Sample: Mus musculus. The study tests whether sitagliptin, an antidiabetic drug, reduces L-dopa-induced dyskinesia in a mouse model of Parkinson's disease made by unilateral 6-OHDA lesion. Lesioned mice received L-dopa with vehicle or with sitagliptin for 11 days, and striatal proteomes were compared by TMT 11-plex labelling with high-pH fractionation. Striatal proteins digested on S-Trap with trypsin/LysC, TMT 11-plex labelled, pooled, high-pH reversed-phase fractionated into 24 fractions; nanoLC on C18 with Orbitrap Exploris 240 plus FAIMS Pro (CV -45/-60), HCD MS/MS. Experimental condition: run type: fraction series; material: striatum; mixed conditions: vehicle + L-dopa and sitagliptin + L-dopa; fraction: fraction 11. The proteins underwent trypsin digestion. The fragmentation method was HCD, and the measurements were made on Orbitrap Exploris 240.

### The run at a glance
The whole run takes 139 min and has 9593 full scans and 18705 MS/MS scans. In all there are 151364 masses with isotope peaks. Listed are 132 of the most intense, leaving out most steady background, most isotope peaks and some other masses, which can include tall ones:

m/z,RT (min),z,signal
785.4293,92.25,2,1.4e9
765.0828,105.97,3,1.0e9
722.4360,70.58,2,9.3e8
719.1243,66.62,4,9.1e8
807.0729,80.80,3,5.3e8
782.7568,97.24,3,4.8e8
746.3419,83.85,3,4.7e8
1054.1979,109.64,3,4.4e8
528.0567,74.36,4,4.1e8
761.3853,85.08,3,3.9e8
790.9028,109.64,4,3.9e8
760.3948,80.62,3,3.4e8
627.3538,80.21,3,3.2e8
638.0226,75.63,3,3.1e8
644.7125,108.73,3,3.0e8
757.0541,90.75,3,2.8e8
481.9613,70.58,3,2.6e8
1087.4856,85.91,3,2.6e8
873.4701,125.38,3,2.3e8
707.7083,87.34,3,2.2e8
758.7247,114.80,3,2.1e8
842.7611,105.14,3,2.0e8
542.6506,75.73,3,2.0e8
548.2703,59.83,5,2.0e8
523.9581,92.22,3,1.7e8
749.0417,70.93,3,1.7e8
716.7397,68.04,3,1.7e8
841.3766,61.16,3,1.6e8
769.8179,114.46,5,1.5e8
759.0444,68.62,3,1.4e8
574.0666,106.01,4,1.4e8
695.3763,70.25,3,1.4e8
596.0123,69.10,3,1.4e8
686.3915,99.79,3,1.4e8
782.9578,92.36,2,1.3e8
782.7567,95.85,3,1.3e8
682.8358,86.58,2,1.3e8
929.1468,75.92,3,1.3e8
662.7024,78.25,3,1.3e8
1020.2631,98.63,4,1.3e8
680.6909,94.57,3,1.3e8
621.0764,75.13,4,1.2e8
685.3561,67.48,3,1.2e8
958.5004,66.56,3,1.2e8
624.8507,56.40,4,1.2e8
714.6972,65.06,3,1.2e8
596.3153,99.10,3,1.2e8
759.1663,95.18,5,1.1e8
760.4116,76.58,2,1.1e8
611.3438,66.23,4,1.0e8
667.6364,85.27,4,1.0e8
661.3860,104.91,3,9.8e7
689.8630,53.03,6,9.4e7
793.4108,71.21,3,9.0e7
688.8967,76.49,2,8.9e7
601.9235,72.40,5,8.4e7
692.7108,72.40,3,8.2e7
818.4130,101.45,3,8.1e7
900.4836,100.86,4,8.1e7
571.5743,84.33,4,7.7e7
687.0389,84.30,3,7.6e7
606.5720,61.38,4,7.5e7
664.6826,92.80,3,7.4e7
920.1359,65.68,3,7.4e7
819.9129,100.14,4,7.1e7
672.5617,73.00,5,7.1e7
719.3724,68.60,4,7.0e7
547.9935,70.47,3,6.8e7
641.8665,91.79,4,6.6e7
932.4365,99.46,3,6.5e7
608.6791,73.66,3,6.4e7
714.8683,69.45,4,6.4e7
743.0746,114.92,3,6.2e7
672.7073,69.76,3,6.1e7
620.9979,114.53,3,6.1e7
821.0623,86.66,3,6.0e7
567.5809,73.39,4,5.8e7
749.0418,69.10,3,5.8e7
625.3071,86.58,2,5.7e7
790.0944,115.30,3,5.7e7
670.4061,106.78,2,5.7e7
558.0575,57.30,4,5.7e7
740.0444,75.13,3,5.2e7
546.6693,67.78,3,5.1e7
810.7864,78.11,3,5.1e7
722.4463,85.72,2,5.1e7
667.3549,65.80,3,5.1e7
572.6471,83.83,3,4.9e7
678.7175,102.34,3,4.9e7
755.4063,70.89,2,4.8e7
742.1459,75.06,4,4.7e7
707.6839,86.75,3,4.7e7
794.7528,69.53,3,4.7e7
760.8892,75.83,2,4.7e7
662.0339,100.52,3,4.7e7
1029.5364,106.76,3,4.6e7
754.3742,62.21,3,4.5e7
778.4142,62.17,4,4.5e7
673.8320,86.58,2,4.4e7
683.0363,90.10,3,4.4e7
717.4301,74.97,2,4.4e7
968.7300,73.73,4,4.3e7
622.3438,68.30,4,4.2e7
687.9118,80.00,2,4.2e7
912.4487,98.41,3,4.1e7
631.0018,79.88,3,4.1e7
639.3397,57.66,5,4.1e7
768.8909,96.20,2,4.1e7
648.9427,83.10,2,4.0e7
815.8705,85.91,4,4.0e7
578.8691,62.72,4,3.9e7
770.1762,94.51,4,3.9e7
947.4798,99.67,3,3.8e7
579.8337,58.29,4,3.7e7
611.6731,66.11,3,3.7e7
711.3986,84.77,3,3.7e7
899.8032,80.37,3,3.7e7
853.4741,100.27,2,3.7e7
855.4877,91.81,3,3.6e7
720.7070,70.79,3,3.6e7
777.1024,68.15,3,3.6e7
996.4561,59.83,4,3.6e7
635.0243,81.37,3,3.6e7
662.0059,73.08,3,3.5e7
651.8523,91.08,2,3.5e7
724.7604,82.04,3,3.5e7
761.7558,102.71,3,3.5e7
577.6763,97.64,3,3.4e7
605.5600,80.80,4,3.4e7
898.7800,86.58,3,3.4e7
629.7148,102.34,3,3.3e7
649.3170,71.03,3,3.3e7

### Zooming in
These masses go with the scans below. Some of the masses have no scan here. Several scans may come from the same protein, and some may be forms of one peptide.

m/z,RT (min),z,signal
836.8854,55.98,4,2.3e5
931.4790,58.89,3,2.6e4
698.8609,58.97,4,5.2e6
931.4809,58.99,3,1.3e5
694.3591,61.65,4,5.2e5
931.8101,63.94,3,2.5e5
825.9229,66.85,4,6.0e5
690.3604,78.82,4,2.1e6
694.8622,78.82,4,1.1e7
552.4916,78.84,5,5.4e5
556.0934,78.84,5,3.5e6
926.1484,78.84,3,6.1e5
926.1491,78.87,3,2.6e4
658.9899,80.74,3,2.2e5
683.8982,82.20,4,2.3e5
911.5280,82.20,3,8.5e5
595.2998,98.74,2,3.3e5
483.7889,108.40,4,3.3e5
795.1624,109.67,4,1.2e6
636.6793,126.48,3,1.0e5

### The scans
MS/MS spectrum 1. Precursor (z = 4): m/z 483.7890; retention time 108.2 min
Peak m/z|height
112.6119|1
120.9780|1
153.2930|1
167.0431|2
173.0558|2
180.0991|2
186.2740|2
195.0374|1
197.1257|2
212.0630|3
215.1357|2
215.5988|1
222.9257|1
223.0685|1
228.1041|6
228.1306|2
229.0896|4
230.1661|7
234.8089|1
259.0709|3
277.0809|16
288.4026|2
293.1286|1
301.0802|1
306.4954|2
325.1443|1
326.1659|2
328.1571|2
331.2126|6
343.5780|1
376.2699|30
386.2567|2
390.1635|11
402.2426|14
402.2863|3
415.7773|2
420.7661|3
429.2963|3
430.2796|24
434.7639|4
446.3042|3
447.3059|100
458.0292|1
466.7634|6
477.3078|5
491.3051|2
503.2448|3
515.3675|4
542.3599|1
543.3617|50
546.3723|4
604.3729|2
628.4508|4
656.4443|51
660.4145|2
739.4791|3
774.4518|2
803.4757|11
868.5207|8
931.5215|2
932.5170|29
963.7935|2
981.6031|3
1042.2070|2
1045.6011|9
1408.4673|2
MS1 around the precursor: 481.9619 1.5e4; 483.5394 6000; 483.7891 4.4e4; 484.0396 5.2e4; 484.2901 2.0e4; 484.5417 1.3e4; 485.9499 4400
Matched peaks: y(1) = 376.2699 | y(2) = 447.3059 | y(3) = 546.3723 | y(4) = 660.4145 | y(5) = 774.4518 | b(1) = 331.2126 | b(2) = 430.2796 | b(3) = 543.3617 | b(4) = 656.4443 | b(5) = 803.4757 | b(6) = 932.5170 | b(7) = 1045.6011 | y(2)-H2O = 429.2963 | b(5)-CH4SO = 739.4791 | b(6)-CH4SO = 868.5207 | b(7)-CH4SO = 981.6031 | a(2) = 402.2863 | a(3) = 515.3675 | a(4) = 628.4508 | IN internal = 228.1306 | NN internal = 229.0896 | M(+15.99)E-H2O internal = 259.0709 | M(+15.99)E internal = 277.0809 | NNV internal = 328.1571 | IM(+15.99)E internal = 390.1635 | LIM(+15.99)E internal = 503.2448 | cleaved tag = 230.1661
ID: (+229.16)-TVLIM(+15.99)ELINNVAK(+229.16) (very strong, 99%)

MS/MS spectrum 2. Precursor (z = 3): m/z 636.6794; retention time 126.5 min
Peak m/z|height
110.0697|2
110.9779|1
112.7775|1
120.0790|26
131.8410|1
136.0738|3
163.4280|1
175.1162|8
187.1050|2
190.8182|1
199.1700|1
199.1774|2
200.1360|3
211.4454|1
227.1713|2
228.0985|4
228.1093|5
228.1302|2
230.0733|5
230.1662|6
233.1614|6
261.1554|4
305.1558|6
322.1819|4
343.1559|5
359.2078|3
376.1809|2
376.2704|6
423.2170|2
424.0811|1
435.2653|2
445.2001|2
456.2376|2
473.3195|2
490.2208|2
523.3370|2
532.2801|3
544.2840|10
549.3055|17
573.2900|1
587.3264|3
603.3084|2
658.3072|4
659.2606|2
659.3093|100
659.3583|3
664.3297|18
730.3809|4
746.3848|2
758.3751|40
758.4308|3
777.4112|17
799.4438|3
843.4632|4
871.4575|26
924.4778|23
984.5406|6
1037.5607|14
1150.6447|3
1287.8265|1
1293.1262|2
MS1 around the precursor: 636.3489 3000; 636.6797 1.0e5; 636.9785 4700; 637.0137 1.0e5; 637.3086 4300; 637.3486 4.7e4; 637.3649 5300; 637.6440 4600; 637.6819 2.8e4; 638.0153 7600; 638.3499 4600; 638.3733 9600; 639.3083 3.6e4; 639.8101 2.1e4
Matched peaks: y(1) = 175.1162 | y(2) = 322.1819 | y(3) = 435.2653 | y(4) = 549.3055 | y(5) = 664.3297 | y(6) = 777.4112 | y(7) = 924.4778 | y(8) = 1037.5607 | y(9) = 1150.6447 | b(1) = 359.2078 | b(3) = 544.2840 | b(4) = 659.3093 | b(5) = 758.3751 | b(6) = 871.4575 | b(7) = 984.5406 | y(2)-NH3 = 305.1558 | y(4)-NH3 = 532.2801 | a(5) = 730.3809 | a(6) = 843.4632 | LL-CO internal = 199.1774 | NI-CO internal = 200.1360 | LL internal = 227.1713 | NI internal = 228.1302 | DN internal = 230.0733 | LF-CO internal = 233.1614 | LF internal = 261.1554 | QDV internal = 343.1559 | FID internal = 376.1809 | QDVL internal = 456.2376 | FIDN internal = 490.2208 | F immonium = 120.0790 | cleaved tag = 230.1662
ID: (+229.16)-EGQDVLLFIDNIFR (very strong, 99%)

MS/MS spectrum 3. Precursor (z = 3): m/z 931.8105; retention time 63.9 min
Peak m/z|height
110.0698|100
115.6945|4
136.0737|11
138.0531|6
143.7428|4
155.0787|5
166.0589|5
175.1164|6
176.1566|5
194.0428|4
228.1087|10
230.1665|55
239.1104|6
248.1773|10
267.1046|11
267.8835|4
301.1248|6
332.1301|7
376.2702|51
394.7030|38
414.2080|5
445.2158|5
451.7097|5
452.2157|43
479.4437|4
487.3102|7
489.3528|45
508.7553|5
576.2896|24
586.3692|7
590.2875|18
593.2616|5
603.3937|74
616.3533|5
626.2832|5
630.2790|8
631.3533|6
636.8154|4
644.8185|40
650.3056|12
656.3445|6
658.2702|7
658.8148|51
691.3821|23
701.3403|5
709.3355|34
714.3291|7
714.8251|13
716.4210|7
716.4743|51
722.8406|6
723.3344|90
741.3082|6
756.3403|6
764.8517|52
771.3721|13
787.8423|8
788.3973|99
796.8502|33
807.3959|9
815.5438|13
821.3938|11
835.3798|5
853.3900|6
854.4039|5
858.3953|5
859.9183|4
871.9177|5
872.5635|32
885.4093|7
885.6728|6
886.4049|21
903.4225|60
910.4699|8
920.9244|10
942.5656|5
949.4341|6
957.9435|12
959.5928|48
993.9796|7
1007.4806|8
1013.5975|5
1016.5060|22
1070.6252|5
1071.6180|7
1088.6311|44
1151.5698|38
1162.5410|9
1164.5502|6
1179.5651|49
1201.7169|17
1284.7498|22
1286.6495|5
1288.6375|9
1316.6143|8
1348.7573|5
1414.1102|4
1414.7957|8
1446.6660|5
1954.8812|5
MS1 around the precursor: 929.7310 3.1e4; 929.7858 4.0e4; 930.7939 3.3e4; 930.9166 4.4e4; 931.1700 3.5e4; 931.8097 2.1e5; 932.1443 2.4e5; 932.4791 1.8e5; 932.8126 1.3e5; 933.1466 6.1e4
Matched peaks: y(1) = 376.2702 | y(2) = 489.3528 | y(3) = 603.3937 | y(4) = 716.4743 | y(5) = 815.5438 | y(6) = 872.5635 | y(7) = 959.5928 | y(8) = 1088.6311 | y(9) = 1201.7169 | y(10) = 1348.7573 | b(2) = 487.3102 | b(3) = 616.3533 | b(5) = 788.3973 | b(5)++ = 394.7030 | b(6) = 903.4225 | b(6)++ = 452.2157 | b(7) = 1016.5060 | b(7)++ = 508.7553 | b(8) = 1179.5651 | b(8)++ = 590.2875 | b(9) = 1316.6143 | b(9)++ = 658.8148 | b(10)++ = 723.3344 | b(11)++ = 796.8502 | b(12)++ = 853.3900 | y(3)-NH3 = 586.3692 | y(7)-NH3 = 942.5656 | y(8)-H2O = 1070.6252 | y(8)-NH3 = 1071.6180 | y(10)-CH4SO = 1284.7498 | b(4)-NH3 = 656.3445 | b(5)-NH3 = 771.3721 | b(6)-H2O = 885.4093 | b(6)-NH3 = 886.4049 | b(8)-NH3 = 1162.5410 | b(9)-NH3++ = 650.3056 | b(10)-H2O++ = 714.3291 | b(10)-NH3++ = 714.8251 | b(11)-H2O++ = 787.8423 | a(8) = 1151.5698 | prec-CH4SO+++ = 910.4699 | HE-CO internal = 239.1104 | HE internal = 267.1046 | YH internal = 301.1248 | LYH internal = 414.2080 | H immonium = 110.0698 | Y immonium = 136.0737 | cleaved tag = 230.1665
ID: (+229.16)-TREGN(+0.98)DLYHEM(+15.99)IESGVINLK(+229.16) (very strong, 99%)

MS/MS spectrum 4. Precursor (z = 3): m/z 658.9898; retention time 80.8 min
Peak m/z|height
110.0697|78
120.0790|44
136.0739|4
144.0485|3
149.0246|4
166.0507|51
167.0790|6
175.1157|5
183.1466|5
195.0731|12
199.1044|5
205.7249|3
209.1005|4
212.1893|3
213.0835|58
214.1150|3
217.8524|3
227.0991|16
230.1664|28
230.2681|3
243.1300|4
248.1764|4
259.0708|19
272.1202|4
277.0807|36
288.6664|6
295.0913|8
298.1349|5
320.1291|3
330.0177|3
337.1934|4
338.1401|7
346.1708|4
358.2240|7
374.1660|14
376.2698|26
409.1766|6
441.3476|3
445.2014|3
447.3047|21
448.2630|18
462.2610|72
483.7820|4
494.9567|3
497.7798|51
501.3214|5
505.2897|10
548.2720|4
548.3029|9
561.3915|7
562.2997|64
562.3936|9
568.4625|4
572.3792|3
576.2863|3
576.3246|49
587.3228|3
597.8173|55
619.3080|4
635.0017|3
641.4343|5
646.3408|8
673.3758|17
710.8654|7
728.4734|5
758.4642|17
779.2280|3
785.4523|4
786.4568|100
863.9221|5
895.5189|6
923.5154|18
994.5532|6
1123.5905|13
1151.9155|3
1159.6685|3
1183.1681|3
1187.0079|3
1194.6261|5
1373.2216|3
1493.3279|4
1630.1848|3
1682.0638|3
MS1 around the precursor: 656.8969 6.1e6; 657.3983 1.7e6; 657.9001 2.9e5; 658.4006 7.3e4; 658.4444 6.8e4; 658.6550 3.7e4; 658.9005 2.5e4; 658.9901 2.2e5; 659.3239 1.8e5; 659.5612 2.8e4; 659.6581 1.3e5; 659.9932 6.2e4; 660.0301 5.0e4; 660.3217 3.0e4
Matched peaks: y(1) = 166.0507 | y(2) = 295.0913 | b(1) = 358.2240 | b(2) = 505.2897 | b(3) = 576.3246 | b(4) = 673.3758 | b(5) = 786.4568 | b(6) = 923.5154 | b(6)++ = 462.2610 | b(7) = 994.5532 | b(7)++ = 497.7798 | b(8) = 1123.5905 | b(8)++ = 562.2997 | b(9) = 1194.6261 | b(9)++ = 597.8173 | b(10)++ = 646.3408 | b(11)++ = 710.8654 | y(2)-H2O = 277.0807 | a(5) = 758.4642 | a(6) = 895.5189 | PE-CO internal = 199.1044 | HA internal = 209.1005 | PE internal = 227.0991 | IE internal = 243.1300 | AEA internal = 272.1202 | EAP internal = 298.1349 | HAE-H2O internal = 320.1291 | HAE internal = 338.1401 | PEF internal = 374.1660 | HAEA internal = 409.1766 | APEF internal = 445.2014 | PIHAE internal = 548.2720 | PIHAEA internal = 619.3080 | H immonium = 110.0697 | F immonium = 120.0790 | cleaved tag = 230.1664
ID: (+229.16)-QFAPIHAEAPEFIEM(+15.99) (very strong, 99%)

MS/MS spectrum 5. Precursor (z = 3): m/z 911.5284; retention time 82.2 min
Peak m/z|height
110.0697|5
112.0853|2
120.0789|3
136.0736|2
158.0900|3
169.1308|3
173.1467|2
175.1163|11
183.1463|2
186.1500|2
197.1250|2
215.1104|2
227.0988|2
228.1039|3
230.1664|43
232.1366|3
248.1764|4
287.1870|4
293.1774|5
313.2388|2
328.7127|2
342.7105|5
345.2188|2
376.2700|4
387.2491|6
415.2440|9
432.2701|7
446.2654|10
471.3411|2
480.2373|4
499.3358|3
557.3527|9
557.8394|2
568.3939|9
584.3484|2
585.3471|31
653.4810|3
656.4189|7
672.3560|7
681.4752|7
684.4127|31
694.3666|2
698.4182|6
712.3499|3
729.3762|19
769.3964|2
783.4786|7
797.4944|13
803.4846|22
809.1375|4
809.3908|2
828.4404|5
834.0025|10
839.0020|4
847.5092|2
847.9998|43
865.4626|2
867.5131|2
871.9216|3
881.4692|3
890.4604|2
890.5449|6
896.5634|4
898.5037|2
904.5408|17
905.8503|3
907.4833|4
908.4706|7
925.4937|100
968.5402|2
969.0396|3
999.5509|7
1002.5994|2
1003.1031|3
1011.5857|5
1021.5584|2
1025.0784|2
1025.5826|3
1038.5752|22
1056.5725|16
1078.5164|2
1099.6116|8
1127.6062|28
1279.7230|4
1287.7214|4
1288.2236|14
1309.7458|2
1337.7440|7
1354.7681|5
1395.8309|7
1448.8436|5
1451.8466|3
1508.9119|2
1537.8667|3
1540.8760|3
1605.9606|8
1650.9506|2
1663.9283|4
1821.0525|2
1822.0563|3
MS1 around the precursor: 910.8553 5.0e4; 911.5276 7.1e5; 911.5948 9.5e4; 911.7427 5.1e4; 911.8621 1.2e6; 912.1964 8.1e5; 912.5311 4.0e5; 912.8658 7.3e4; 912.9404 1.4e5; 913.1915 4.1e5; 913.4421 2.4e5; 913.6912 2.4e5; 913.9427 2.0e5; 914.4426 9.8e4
Matched peaks: y(1) = 175.1163 | y(2) = 232.1366 | y(3) = 345.2188 | y(4) = 446.2654 | y(6) = 672.3560 | y(7) = 729.3762 | y(8) = 828.4404 | y(9) = 925.4937 | y(10) = 1038.5752 | y(11) = 1395.8309 | y(11)++ = 698.4182 | y(12) = 1508.9119 | y(13) = 1605.9606 | y(13)++ = 803.4846 | y(14)++ = 839.0020 | y(15)++ = 867.5131 | y(16) = 1821.0525 | y(17)++ = 968.5402 | y(18)++ = 1025.0784 | b(1) = 287.1870 | b(2) = 415.2440 | b(3) = 585.3471 | b(3)++ = 293.1774 | b(4) = 684.4127 | b(4)++ = 342.7105 | b(5) = 797.4944 | b(7) = 999.5509 | b(8) = 1056.5725 | b(9) = 1127.6062 | b(11) = 1337.7440 | b(12)++ = 847.9998 | b(13)++ = 904.5408 | b(15)++ = 1002.5994 | b(21)++ = 1279.7230 | y(1)-NH3 = 158.0900 | y(2)-NH3 = 215.1104 | y(7)-NH3 = 712.3499 | y(9)-H2O = 907.4833 | y(9)-NH3 = 908.4706 | y(10)-NH3 = 1021.5584 | a(2) = 387.2491 | a(3) = 557.3527 | a(4) = 656.4189 | a(9) = 1099.6116 | a(11) = 1309.7458 | prec-NH3+++ = 905.8503 | PV-CO internal = 169.1308 | PV internal = 197.1250 | PE internal = 227.0988 | IK(+229.16) internal = 471.3411 | PVGPE internal = 480.2373 | PIK(+229.16) internal = 568.3939 | PIK(+229.16)I internal = 681.4752 | R-NH3 immonium = 112.0853 | cleaved tag = 230.1664 | y(17)++ isotope = 969.0396 | b(15)++ isotope = 1003.1031 | y(18)++ isotope = 1025.5826 | y(16) isotope = 1822.0563
ID: (+229.16)-GQK(+42.01)VLDSGAPIK(+229.16)IPVGPETLGR (strong, 90%)

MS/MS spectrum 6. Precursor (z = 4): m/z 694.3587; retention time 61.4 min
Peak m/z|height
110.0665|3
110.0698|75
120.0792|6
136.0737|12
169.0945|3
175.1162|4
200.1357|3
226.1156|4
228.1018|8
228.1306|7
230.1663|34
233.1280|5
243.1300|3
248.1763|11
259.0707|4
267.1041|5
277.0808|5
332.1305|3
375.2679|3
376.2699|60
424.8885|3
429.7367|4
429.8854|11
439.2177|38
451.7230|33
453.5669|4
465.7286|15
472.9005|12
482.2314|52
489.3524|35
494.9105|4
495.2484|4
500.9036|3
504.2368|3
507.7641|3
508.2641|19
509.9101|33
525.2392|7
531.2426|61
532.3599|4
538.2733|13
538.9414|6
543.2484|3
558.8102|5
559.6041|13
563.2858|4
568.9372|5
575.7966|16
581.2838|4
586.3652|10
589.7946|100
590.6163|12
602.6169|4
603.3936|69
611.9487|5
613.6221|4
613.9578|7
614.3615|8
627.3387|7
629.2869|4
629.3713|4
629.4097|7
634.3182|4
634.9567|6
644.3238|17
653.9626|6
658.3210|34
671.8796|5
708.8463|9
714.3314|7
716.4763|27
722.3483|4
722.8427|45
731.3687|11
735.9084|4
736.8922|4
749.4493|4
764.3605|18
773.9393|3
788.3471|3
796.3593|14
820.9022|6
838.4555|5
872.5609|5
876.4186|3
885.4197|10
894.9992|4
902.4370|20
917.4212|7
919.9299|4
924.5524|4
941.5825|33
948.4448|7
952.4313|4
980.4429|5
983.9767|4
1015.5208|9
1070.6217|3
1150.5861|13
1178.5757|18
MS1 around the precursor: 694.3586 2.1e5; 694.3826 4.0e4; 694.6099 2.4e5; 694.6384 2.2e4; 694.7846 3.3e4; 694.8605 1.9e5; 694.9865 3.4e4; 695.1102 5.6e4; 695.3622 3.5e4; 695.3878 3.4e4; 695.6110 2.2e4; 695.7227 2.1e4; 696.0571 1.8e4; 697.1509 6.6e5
Relative to scan 3, the neutral mass is about 19.00 Da lighter. Shared peaks include scan 3's y(1), y(2), y(3), y(4) and y(6).
Matched peaks: y(1) = 376.2699 | y(2) = 489.3524 | y(3) = 603.3936 | y(4) = 716.4763 | y(6) = 872.5609 | y(7) = 941.5825 | y(8) = 1070.6217 | b(6) = 902.4370 | b(6)++ = 451.7230 | b(7) = 1015.5208 | b(7)++ = 508.2641 | b(8) = 1178.5757 | b(8)++ = 589.7946 | b(9)++ = 658.3210 | b(9)+++ = 439.2177 | b(10)++ = 722.8427 | b(10)+++ = 482.2314 | b(11)++ = 796.3593 | b(11)+++ = 531.2426 | b(12)+++ = 568.9372 | b(13)++ = 917.4212 | b(13)+++ = 611.9487 | b(14)+++ = 634.9567 | b(15)++ = 980.4429 | b(15)+++ = 653.9626 | y(3)-NH3 = 586.3652 | y(7)-NH3 = 924.5524 | b(6)-NH3 = 885.4197 | b(8)-NH3++ = 581.2838 | b(10)-NH3++ = 714.3314 | a(8) = 1150.5861 | IN-CO internal = 200.1357 | S(-18.01)GV internal = 226.1156 | IN internal = 228.1306 | IE internal = 243.1300 | EM(+15.99)-H2O internal = 259.0707 | HE internal = 267.1041 | EM(+15.99) internal = 277.0808 | LYHE internal = 543.2484 | H immonium = 110.0698 | Y immonium = 136.0737 | cleaved tag = 230.1663
ID: (+229.16)-TREGNDLYHEM(+15.99)IES(-18.01)GVINLK(+229.16) (strong, 90%)

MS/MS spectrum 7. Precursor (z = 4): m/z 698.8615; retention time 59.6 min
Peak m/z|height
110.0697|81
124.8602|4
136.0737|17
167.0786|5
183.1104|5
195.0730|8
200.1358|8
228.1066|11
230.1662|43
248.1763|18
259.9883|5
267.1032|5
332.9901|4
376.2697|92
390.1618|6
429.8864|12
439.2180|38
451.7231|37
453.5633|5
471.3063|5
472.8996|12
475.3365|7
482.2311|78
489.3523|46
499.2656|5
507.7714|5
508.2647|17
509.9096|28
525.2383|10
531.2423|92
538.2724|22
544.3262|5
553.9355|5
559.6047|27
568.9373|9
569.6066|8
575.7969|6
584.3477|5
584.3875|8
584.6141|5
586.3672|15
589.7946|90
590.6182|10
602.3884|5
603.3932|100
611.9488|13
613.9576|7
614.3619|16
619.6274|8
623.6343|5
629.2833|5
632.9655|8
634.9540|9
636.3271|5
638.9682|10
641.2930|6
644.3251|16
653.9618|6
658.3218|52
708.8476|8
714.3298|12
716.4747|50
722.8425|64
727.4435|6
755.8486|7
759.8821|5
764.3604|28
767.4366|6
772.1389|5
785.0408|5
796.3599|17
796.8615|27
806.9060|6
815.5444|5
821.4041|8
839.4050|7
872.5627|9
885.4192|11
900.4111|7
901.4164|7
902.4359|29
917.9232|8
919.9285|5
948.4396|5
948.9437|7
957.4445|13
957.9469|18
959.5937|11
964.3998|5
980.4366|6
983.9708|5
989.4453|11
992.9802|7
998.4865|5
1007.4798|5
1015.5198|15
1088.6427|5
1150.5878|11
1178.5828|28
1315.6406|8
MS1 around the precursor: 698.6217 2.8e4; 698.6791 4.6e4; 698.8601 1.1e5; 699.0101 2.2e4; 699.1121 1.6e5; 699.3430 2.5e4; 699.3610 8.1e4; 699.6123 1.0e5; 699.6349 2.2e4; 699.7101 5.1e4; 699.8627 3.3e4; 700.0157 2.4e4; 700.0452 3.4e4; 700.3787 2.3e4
Relative to scan 3, the neutral mass is about 0.99 Da lighter. Shared peaks include that scan's y(1), y(2), y(3), y(4), y(5), y(6), y(7) and y(8). Shifted by that mass, divided by the ion's charge: that scan's b(6) to 902.4359, b(6)++ to 451.7231, b(7) to 1015.5198, b(7)++ to 508.2647, b(8) to 1178.5828.
Matched peaks: y(1) = 376.2697 | y(2) = 489.3523 | y(3) = 603.3932 | y(4) = 716.4747 | y(5) = 815.5444 | y(6) = 872.5627 | y(7) = 959.5937 | y(8) = 1088.6427 | y(19)+++ = 821.4041 | b(6) = 902.4359 | b(6)++ = 451.7231 | b(7) = 1015.5198 | b(7)++ = 508.2647 | b(8) = 1178.5828 | b(8)++ = 589.7946 | b(9) = 1315.6406 | b(9)++ = 658.3218 | b(9)+++ = 439.2180 | b(10)++ = 722.8425 | b(10)+++ = 482.2311 | b(11)++ = 796.3599 | b(11)+++ = 531.2423 | b(12)+++ = 568.9373 | b(13)+++ = 611.9488 | b(15)++ = 989.4453 | y(3)-NH3 = 586.3672 | b(6)-NH3 = 885.4192 | b(7)-NH3 = 998.4865 | b(10)-NH3++ = 714.3298 | b(15)-H2O++ = 980.4366 | a(8) = 1150.5878 | HE internal = 267.1032 | EM(+15.99)I internal = 390.1618 | H immonium = 110.0697 | Y immonium = 136.0737 | cleaved tag = 230.1662 | b(11)++ isotope = 796.8615
ID: (+229.16)-TREGNDLYHEM(+15.99)IESGVINLK(+229.16) (very strong, 99%)

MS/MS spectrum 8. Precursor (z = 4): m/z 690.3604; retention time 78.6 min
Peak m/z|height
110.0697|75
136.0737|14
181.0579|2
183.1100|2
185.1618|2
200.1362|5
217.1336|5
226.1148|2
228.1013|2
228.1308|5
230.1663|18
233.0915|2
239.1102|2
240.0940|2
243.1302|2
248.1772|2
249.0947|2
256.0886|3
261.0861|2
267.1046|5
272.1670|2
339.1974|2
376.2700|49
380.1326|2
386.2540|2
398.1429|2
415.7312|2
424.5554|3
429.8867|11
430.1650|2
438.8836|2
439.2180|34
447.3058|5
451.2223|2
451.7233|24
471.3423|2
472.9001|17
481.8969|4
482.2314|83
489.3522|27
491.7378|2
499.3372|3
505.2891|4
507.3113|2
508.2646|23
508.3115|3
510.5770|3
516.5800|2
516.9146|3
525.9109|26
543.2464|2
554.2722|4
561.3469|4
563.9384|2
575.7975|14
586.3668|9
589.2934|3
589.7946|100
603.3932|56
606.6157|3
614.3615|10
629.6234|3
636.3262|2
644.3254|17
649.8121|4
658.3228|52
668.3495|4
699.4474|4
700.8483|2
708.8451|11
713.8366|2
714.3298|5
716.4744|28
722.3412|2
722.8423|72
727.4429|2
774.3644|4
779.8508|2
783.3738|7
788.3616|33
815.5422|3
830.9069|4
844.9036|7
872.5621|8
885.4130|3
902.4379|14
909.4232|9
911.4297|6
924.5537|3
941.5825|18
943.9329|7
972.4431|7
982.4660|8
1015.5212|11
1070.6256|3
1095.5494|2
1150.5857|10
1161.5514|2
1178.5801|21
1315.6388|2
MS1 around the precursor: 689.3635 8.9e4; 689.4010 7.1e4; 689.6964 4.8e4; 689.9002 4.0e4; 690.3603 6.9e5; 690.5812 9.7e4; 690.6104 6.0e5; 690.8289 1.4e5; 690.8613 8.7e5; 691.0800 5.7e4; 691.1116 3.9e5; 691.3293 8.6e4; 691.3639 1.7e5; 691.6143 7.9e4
Compared with scan 6, this peptide measures about 15.99 Da lighter. The peaks in common include that scan's b(10)+++, y(1), y(2), y(3), y(4), y(6), y(7) and y(8). Moved by the same mass, divided by the ion's charge: that scan's b(11)++ to 788.3616, b(11)+++ to 525.9109, b(13)++ to 909.4232, b(13)+++ to 606.6157, b(14)+++ to 629.6234.
Matched peaks: y(1) = 376.2700 | y(2) = 489.3522 | y(3) = 603.3932 | y(4) = 716.4744 | y(5) = 815.5422 | y(6) = 872.5621 | y(7) = 941.5825 | y(8) = 1070.6256 | b(6) = 902.4379 | b(6)++ = 451.7233 | b(7) = 1015.5212 | b(7)++ = 508.2646 | b(8) = 1178.5801 | b(8)++ = 589.7946 | b(9) = 1315.6388 | b(9)++ = 658.3228 | b(9)+++ = 439.2180 | b(10)++ = 722.8423 | b(10)+++ = 482.2314 | b(11)++ = 788.3616 | b(11)+++ = 525.9109 | b(12)++ = 844.9036 | b(13)++ = 909.4232 | b(13)+++ = 606.6157 | b(14)++ = 943.9329 | b(14)+++ = 629.6234 | b(15)++ = 972.4431 | y(2)-H2O = 471.3423 | y(3)-NH3 = 586.3668 | y(4)-NH3 = 699.4474 | y(7)-NH3 = 924.5537 | b(6)-NH3 = 885.4130 | b(8)-NH3 = 1161.5514 | b(9)-NH3++ = 649.8121 | b(10)-H2O++ = 713.8366 | b(10)-NH3++ = 714.3298 | b(11)-NH3++ = 779.8508 | a(8) = 1150.5857 | IN-CO internal = 200.1362 | S(-18.01)GV internal = 226.1148 | IN internal = 228.1308 | EM-CO internal = 233.0915 | HE-CO internal = 239.1102 | IE internal = 243.1302 | HE-H2O internal = 249.0947 | ES(-18.01)G internal = 256.0886 | EM internal = 261.0861 | HE internal = 267.1046 | S(-18.01)GVI internal = 339.1974 | HEM-H2O internal = 380.1326 | HEM internal = 398.1429 | YHE internal = 430.1650 | LYHE internal = 543.2464 | H immonium = 110.0697 | Y immonium = 136.0737 | cleaved tag = 230.1663
ID: (+229.16)-TREGNDLYHEMIES(-18.01)GVINLK(+229.16) (strong, 90%)

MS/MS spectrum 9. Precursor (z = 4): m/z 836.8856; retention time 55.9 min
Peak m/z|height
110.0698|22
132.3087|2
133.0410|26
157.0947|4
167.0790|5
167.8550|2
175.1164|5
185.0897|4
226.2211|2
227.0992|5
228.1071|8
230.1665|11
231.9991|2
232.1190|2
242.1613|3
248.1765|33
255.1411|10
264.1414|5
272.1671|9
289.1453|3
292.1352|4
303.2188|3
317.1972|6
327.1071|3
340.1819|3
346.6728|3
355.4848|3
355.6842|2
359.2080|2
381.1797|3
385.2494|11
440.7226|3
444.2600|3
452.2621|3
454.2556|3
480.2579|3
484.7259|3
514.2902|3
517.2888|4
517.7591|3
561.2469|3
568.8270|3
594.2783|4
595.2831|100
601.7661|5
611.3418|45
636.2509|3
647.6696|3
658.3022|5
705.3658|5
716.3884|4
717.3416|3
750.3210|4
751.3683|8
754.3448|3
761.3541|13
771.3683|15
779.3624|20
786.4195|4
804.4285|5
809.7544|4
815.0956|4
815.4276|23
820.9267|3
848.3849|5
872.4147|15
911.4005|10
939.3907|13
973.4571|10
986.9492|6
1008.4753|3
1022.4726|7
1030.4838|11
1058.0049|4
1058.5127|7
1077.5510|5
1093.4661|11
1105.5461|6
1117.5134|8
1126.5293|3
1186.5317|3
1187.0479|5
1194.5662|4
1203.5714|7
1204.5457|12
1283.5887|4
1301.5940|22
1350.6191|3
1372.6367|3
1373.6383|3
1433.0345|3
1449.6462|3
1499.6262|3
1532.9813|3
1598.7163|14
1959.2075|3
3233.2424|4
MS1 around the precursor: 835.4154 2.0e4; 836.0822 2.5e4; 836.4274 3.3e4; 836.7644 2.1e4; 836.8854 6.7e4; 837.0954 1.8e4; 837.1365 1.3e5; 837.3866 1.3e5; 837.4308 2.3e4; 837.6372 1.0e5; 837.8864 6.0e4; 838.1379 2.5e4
Matched peaks: none made
ID: not identified

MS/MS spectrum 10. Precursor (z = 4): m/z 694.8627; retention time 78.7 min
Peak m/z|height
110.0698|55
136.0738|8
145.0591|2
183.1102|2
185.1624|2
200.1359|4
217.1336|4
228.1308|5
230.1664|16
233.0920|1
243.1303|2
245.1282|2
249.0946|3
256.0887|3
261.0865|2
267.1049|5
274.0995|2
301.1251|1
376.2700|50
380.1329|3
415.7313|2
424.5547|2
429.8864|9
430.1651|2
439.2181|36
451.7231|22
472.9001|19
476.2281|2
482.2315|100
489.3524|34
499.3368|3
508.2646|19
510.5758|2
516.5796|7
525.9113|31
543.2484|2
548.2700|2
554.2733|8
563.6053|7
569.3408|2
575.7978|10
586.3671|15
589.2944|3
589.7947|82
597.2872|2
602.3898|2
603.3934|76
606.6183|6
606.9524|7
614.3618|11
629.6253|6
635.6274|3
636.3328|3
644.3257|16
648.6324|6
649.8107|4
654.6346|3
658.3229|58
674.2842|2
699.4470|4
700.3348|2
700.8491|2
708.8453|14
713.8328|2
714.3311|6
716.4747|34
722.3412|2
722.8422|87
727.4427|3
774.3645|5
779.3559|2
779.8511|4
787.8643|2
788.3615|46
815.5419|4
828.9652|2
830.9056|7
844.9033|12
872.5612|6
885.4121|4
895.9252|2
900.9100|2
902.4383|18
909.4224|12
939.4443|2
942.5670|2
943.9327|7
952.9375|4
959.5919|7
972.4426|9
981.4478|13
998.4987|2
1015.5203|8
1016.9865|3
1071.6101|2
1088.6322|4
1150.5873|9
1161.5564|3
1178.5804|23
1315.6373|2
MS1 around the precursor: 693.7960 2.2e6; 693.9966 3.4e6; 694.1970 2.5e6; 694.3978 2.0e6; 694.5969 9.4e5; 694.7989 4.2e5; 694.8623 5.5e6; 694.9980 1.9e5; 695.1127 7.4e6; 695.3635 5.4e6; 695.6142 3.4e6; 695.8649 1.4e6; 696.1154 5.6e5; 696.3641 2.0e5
Compared with scan 7, the neutral mass is about 16.00 Da lighter. Shared peaks include scan 7's y(1), y(2), y(3), y(4), y(5), y(6), y(7) and y(8). Moved by the same mass, divided by the ion's charge: scan 7's b(11)++ to 788.3615, b(11)+++ to 525.9113, b(12)+++ to 563.6053, b(13)+++ to 606.6183, b(15)++ to 981.4478.
Matched peaks: y(1) = 376.2700 | y(2) = 489.3524 | y(3) = 603.3934 | y(4) = 716.4747 | y(5) = 815.5419 | y(6) = 872.5612 | y(7) = 959.5919 | y(8) = 1088.6322 | b(6) = 902.4383 | b(6)++ = 451.7231 | b(7) = 1015.5203 | b(7)++ = 508.2646 | b(8) = 1178.5804 | b(8)++ = 589.7947 | b(9) = 1315.6373 | b(9)++ = 658.3229 | b(9)+++ = 439.2181 | b(10)++ = 722.8422 | b(10)+++ = 482.2315 | b(11)++ = 788.3615 | b(11)+++ = 525.9113 | b(12)++ = 844.9033 | b(12)+++ = 563.6053 | b(13)++ = 909.4224 | b(13)+++ = 606.6183 | b(14)++ = 952.9375 | b(14)+++ = 635.6274 | b(15)++ = 981.4478 | b(15)+++ = 654.6346 | y(3)-NH3 = 586.3671 | y(4)-NH3 = 699.4470 | y(7)-NH3 = 942.5670 | y(8)-NH3 = 1071.6101 | b(6)-NH3 = 885.4121 | b(7)-NH3 = 998.4987 | b(8)-NH3 = 1161.5564 | b(9)-NH3++ = 649.8107 | b(10)-H2O++ = 713.8328 | b(10)-NH3++ = 714.3311 | b(11)-H2O++ = 779.3559 | b(11)-NH3++ = 779.8511 | b(13)-NH3++ = 900.9100 | b(14)-H2O++ = 943.9327 | b(15)-H2O++ = 972.4426 | a(8) = 1150.5873 | SG internal = 145.0591 | IN-CO internal = 200.1359 | MI-CO internal = 217.1336 | IN internal = 228.1308 | EM-CO internal = 233.0920 | IE internal = 243.1303 | MI internal = 245.1282 | HE-H2O internal = 249.0946 | ESG-H2O internal = 256.0887 | EM internal = 261.0865 | HE internal = 267.1049 | ESG internal = 274.0995 | YH internal = 301.1251 | YHE internal = 430.1651 | LYHE internal = 543.2484 | H immonium = 110.0698 | Y immonium = 136.0738 | cleaved tag = 230.1664 | b(13)+++ isotope = 606.9524
ID: (+229.16)-TREGNDLYHEMIESGVINLK(+229.16) (very strong, 99%)

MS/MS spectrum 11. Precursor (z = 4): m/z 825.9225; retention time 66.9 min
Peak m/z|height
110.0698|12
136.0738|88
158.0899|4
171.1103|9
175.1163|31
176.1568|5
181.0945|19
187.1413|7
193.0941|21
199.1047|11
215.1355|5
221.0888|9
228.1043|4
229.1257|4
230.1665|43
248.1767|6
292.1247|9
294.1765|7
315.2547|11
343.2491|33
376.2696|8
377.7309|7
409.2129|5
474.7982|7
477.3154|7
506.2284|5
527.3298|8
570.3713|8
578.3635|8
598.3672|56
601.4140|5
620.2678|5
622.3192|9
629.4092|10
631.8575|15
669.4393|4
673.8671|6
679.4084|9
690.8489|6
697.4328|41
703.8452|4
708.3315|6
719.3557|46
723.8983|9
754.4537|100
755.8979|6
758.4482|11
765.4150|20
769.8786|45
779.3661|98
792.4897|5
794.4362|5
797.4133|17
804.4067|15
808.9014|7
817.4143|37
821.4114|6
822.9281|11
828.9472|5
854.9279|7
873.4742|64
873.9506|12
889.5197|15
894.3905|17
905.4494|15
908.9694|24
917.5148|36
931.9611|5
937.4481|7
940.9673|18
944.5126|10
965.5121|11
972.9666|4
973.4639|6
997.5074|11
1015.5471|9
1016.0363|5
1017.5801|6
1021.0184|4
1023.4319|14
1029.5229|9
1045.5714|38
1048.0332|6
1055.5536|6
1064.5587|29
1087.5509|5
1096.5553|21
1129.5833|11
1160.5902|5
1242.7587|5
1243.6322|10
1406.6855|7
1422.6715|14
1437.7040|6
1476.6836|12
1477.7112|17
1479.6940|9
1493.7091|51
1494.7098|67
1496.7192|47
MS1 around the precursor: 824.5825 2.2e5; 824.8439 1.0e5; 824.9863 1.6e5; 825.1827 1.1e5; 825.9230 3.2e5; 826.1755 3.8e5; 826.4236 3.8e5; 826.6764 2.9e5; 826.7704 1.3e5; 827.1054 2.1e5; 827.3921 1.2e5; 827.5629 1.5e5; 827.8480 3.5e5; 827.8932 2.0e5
Matched peaks: y(1) = 376.2696 | y(2) = 477.3154 | y(3) = 578.3635 | y(4) = 679.4084 | y(5) = 792.4897 | y(6)++ = 474.7982 | y(11)++ = 755.8979 | y(14)++ = 937.4481 | y(15)++ = 972.9666 | b(1) = 343.2491 | b(3) = 527.3298 | b(4) = 598.3672 | b(5) = 697.4328 | b(6) = 754.4537 | b(7) = 917.5148 | b(8) = 1045.5714 | y(11)-CH4SO++ = 723.8983 | y(14)-CH4SO++ = 905.4494 | y(15)-CH4SO++ = 940.9673 | y(24)-NH3++ = 1422.6715 | a(1) = 315.2547 | a(4) = 570.3713 | a(5) = 669.4393 | a(7) = 889.5197 | a(8) = 1017.5801 | Y immonium = 136.0738 | cleaved tag = 230.1665 | y(15)++ isotope = 973.4639
ID: (+229.16)-IPSAVGYQPTLATDM(+15.99)GTM(+15.99)QERITTTK(+229.16) (very strong, 99%)

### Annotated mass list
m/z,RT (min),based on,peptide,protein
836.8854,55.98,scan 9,unassigned,-
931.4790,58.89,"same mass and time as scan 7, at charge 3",(+229.16)-TREGNDLYHEM(+15.99)IESGVINLK(+229.16),Atp5f1b
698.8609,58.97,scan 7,(+229.16)-TREGNDLYHEM(+15.99)IESGVINLK(+229.16),Atp5f1b
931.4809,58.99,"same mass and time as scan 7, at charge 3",(+229.16)-TREGNDLYHEM(+15.99)IESGVINLK(+229.16),Atp5f1b
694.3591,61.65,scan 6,(+229.16)-TREGNDLYHEM(+15.99)IES(-18.01)GVINLK(+229.16),Atp5f1b
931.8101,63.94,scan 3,(+229.16)-TREGN(+0.98)DLYHEM(+15.99)IESGVINLK(+229.16),Atp5f1b
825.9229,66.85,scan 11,(+229.16)-IPSAVGYQPTLATDM(+15.99)GTM(+15.99)QERITTTK(+229.16),Atp5f1b
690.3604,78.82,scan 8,(+229.16)-TREGNDLYHEMIES(-18.01)GVINLK(+229.16),Atp5f1b
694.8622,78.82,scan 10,(+229.16)-TREGNDLYHEMIESGVINLK(+229.16),Atp5f1b
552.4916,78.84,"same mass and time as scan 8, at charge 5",(+229.16)-TREGNDLYHEMIES(-18.01)GVINLK(+229.16),Atp5f1b
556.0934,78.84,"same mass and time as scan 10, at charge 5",(+229.16)-TREGNDLYHEMIESGVINLK(+229.16),Atp5f1b
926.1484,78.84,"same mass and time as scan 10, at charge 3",(+229.16)-TREGNDLYHEMIESGVINLK(+229.16),Atp5f1b
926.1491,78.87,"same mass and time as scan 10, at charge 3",(+229.16)-TREGNDLYHEMIESGVINLK(+229.16),Atp5f1b
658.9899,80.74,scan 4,(+229.16)-QFAPIHAEAPEFIEM(+15.99),Atp5f1b
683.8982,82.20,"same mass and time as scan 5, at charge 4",(+229.16)-GQK(+42.01)VLDSGAPIK(+229.16)IPVGPETLGR,Atp5f1b
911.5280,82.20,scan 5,(+229.16)-GQK(+42.01)VLDSGAPIK(+229.16)IPVGPETLGR,Atp5f1b
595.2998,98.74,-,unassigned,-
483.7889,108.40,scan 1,(+229.16)-TVLIM(+15.99)ELINNVAK(+229.16),Atp5f1b
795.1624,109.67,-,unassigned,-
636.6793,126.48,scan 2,(+229.16)-EGQDVLLFIDNIFR,Atp5f1b

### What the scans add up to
- Scans 1, 2, 3, 4, 5, 6, 7, 8, 10 and 11: 6 peptides of ATP synthase F(1) complex catalytic subunit beta, mitochondrial (Atp5f1b, P56480). These scans cover residues 122-143, 162-176, 213-225, 240-259, 297-310 and 325-350 of its 529 residues.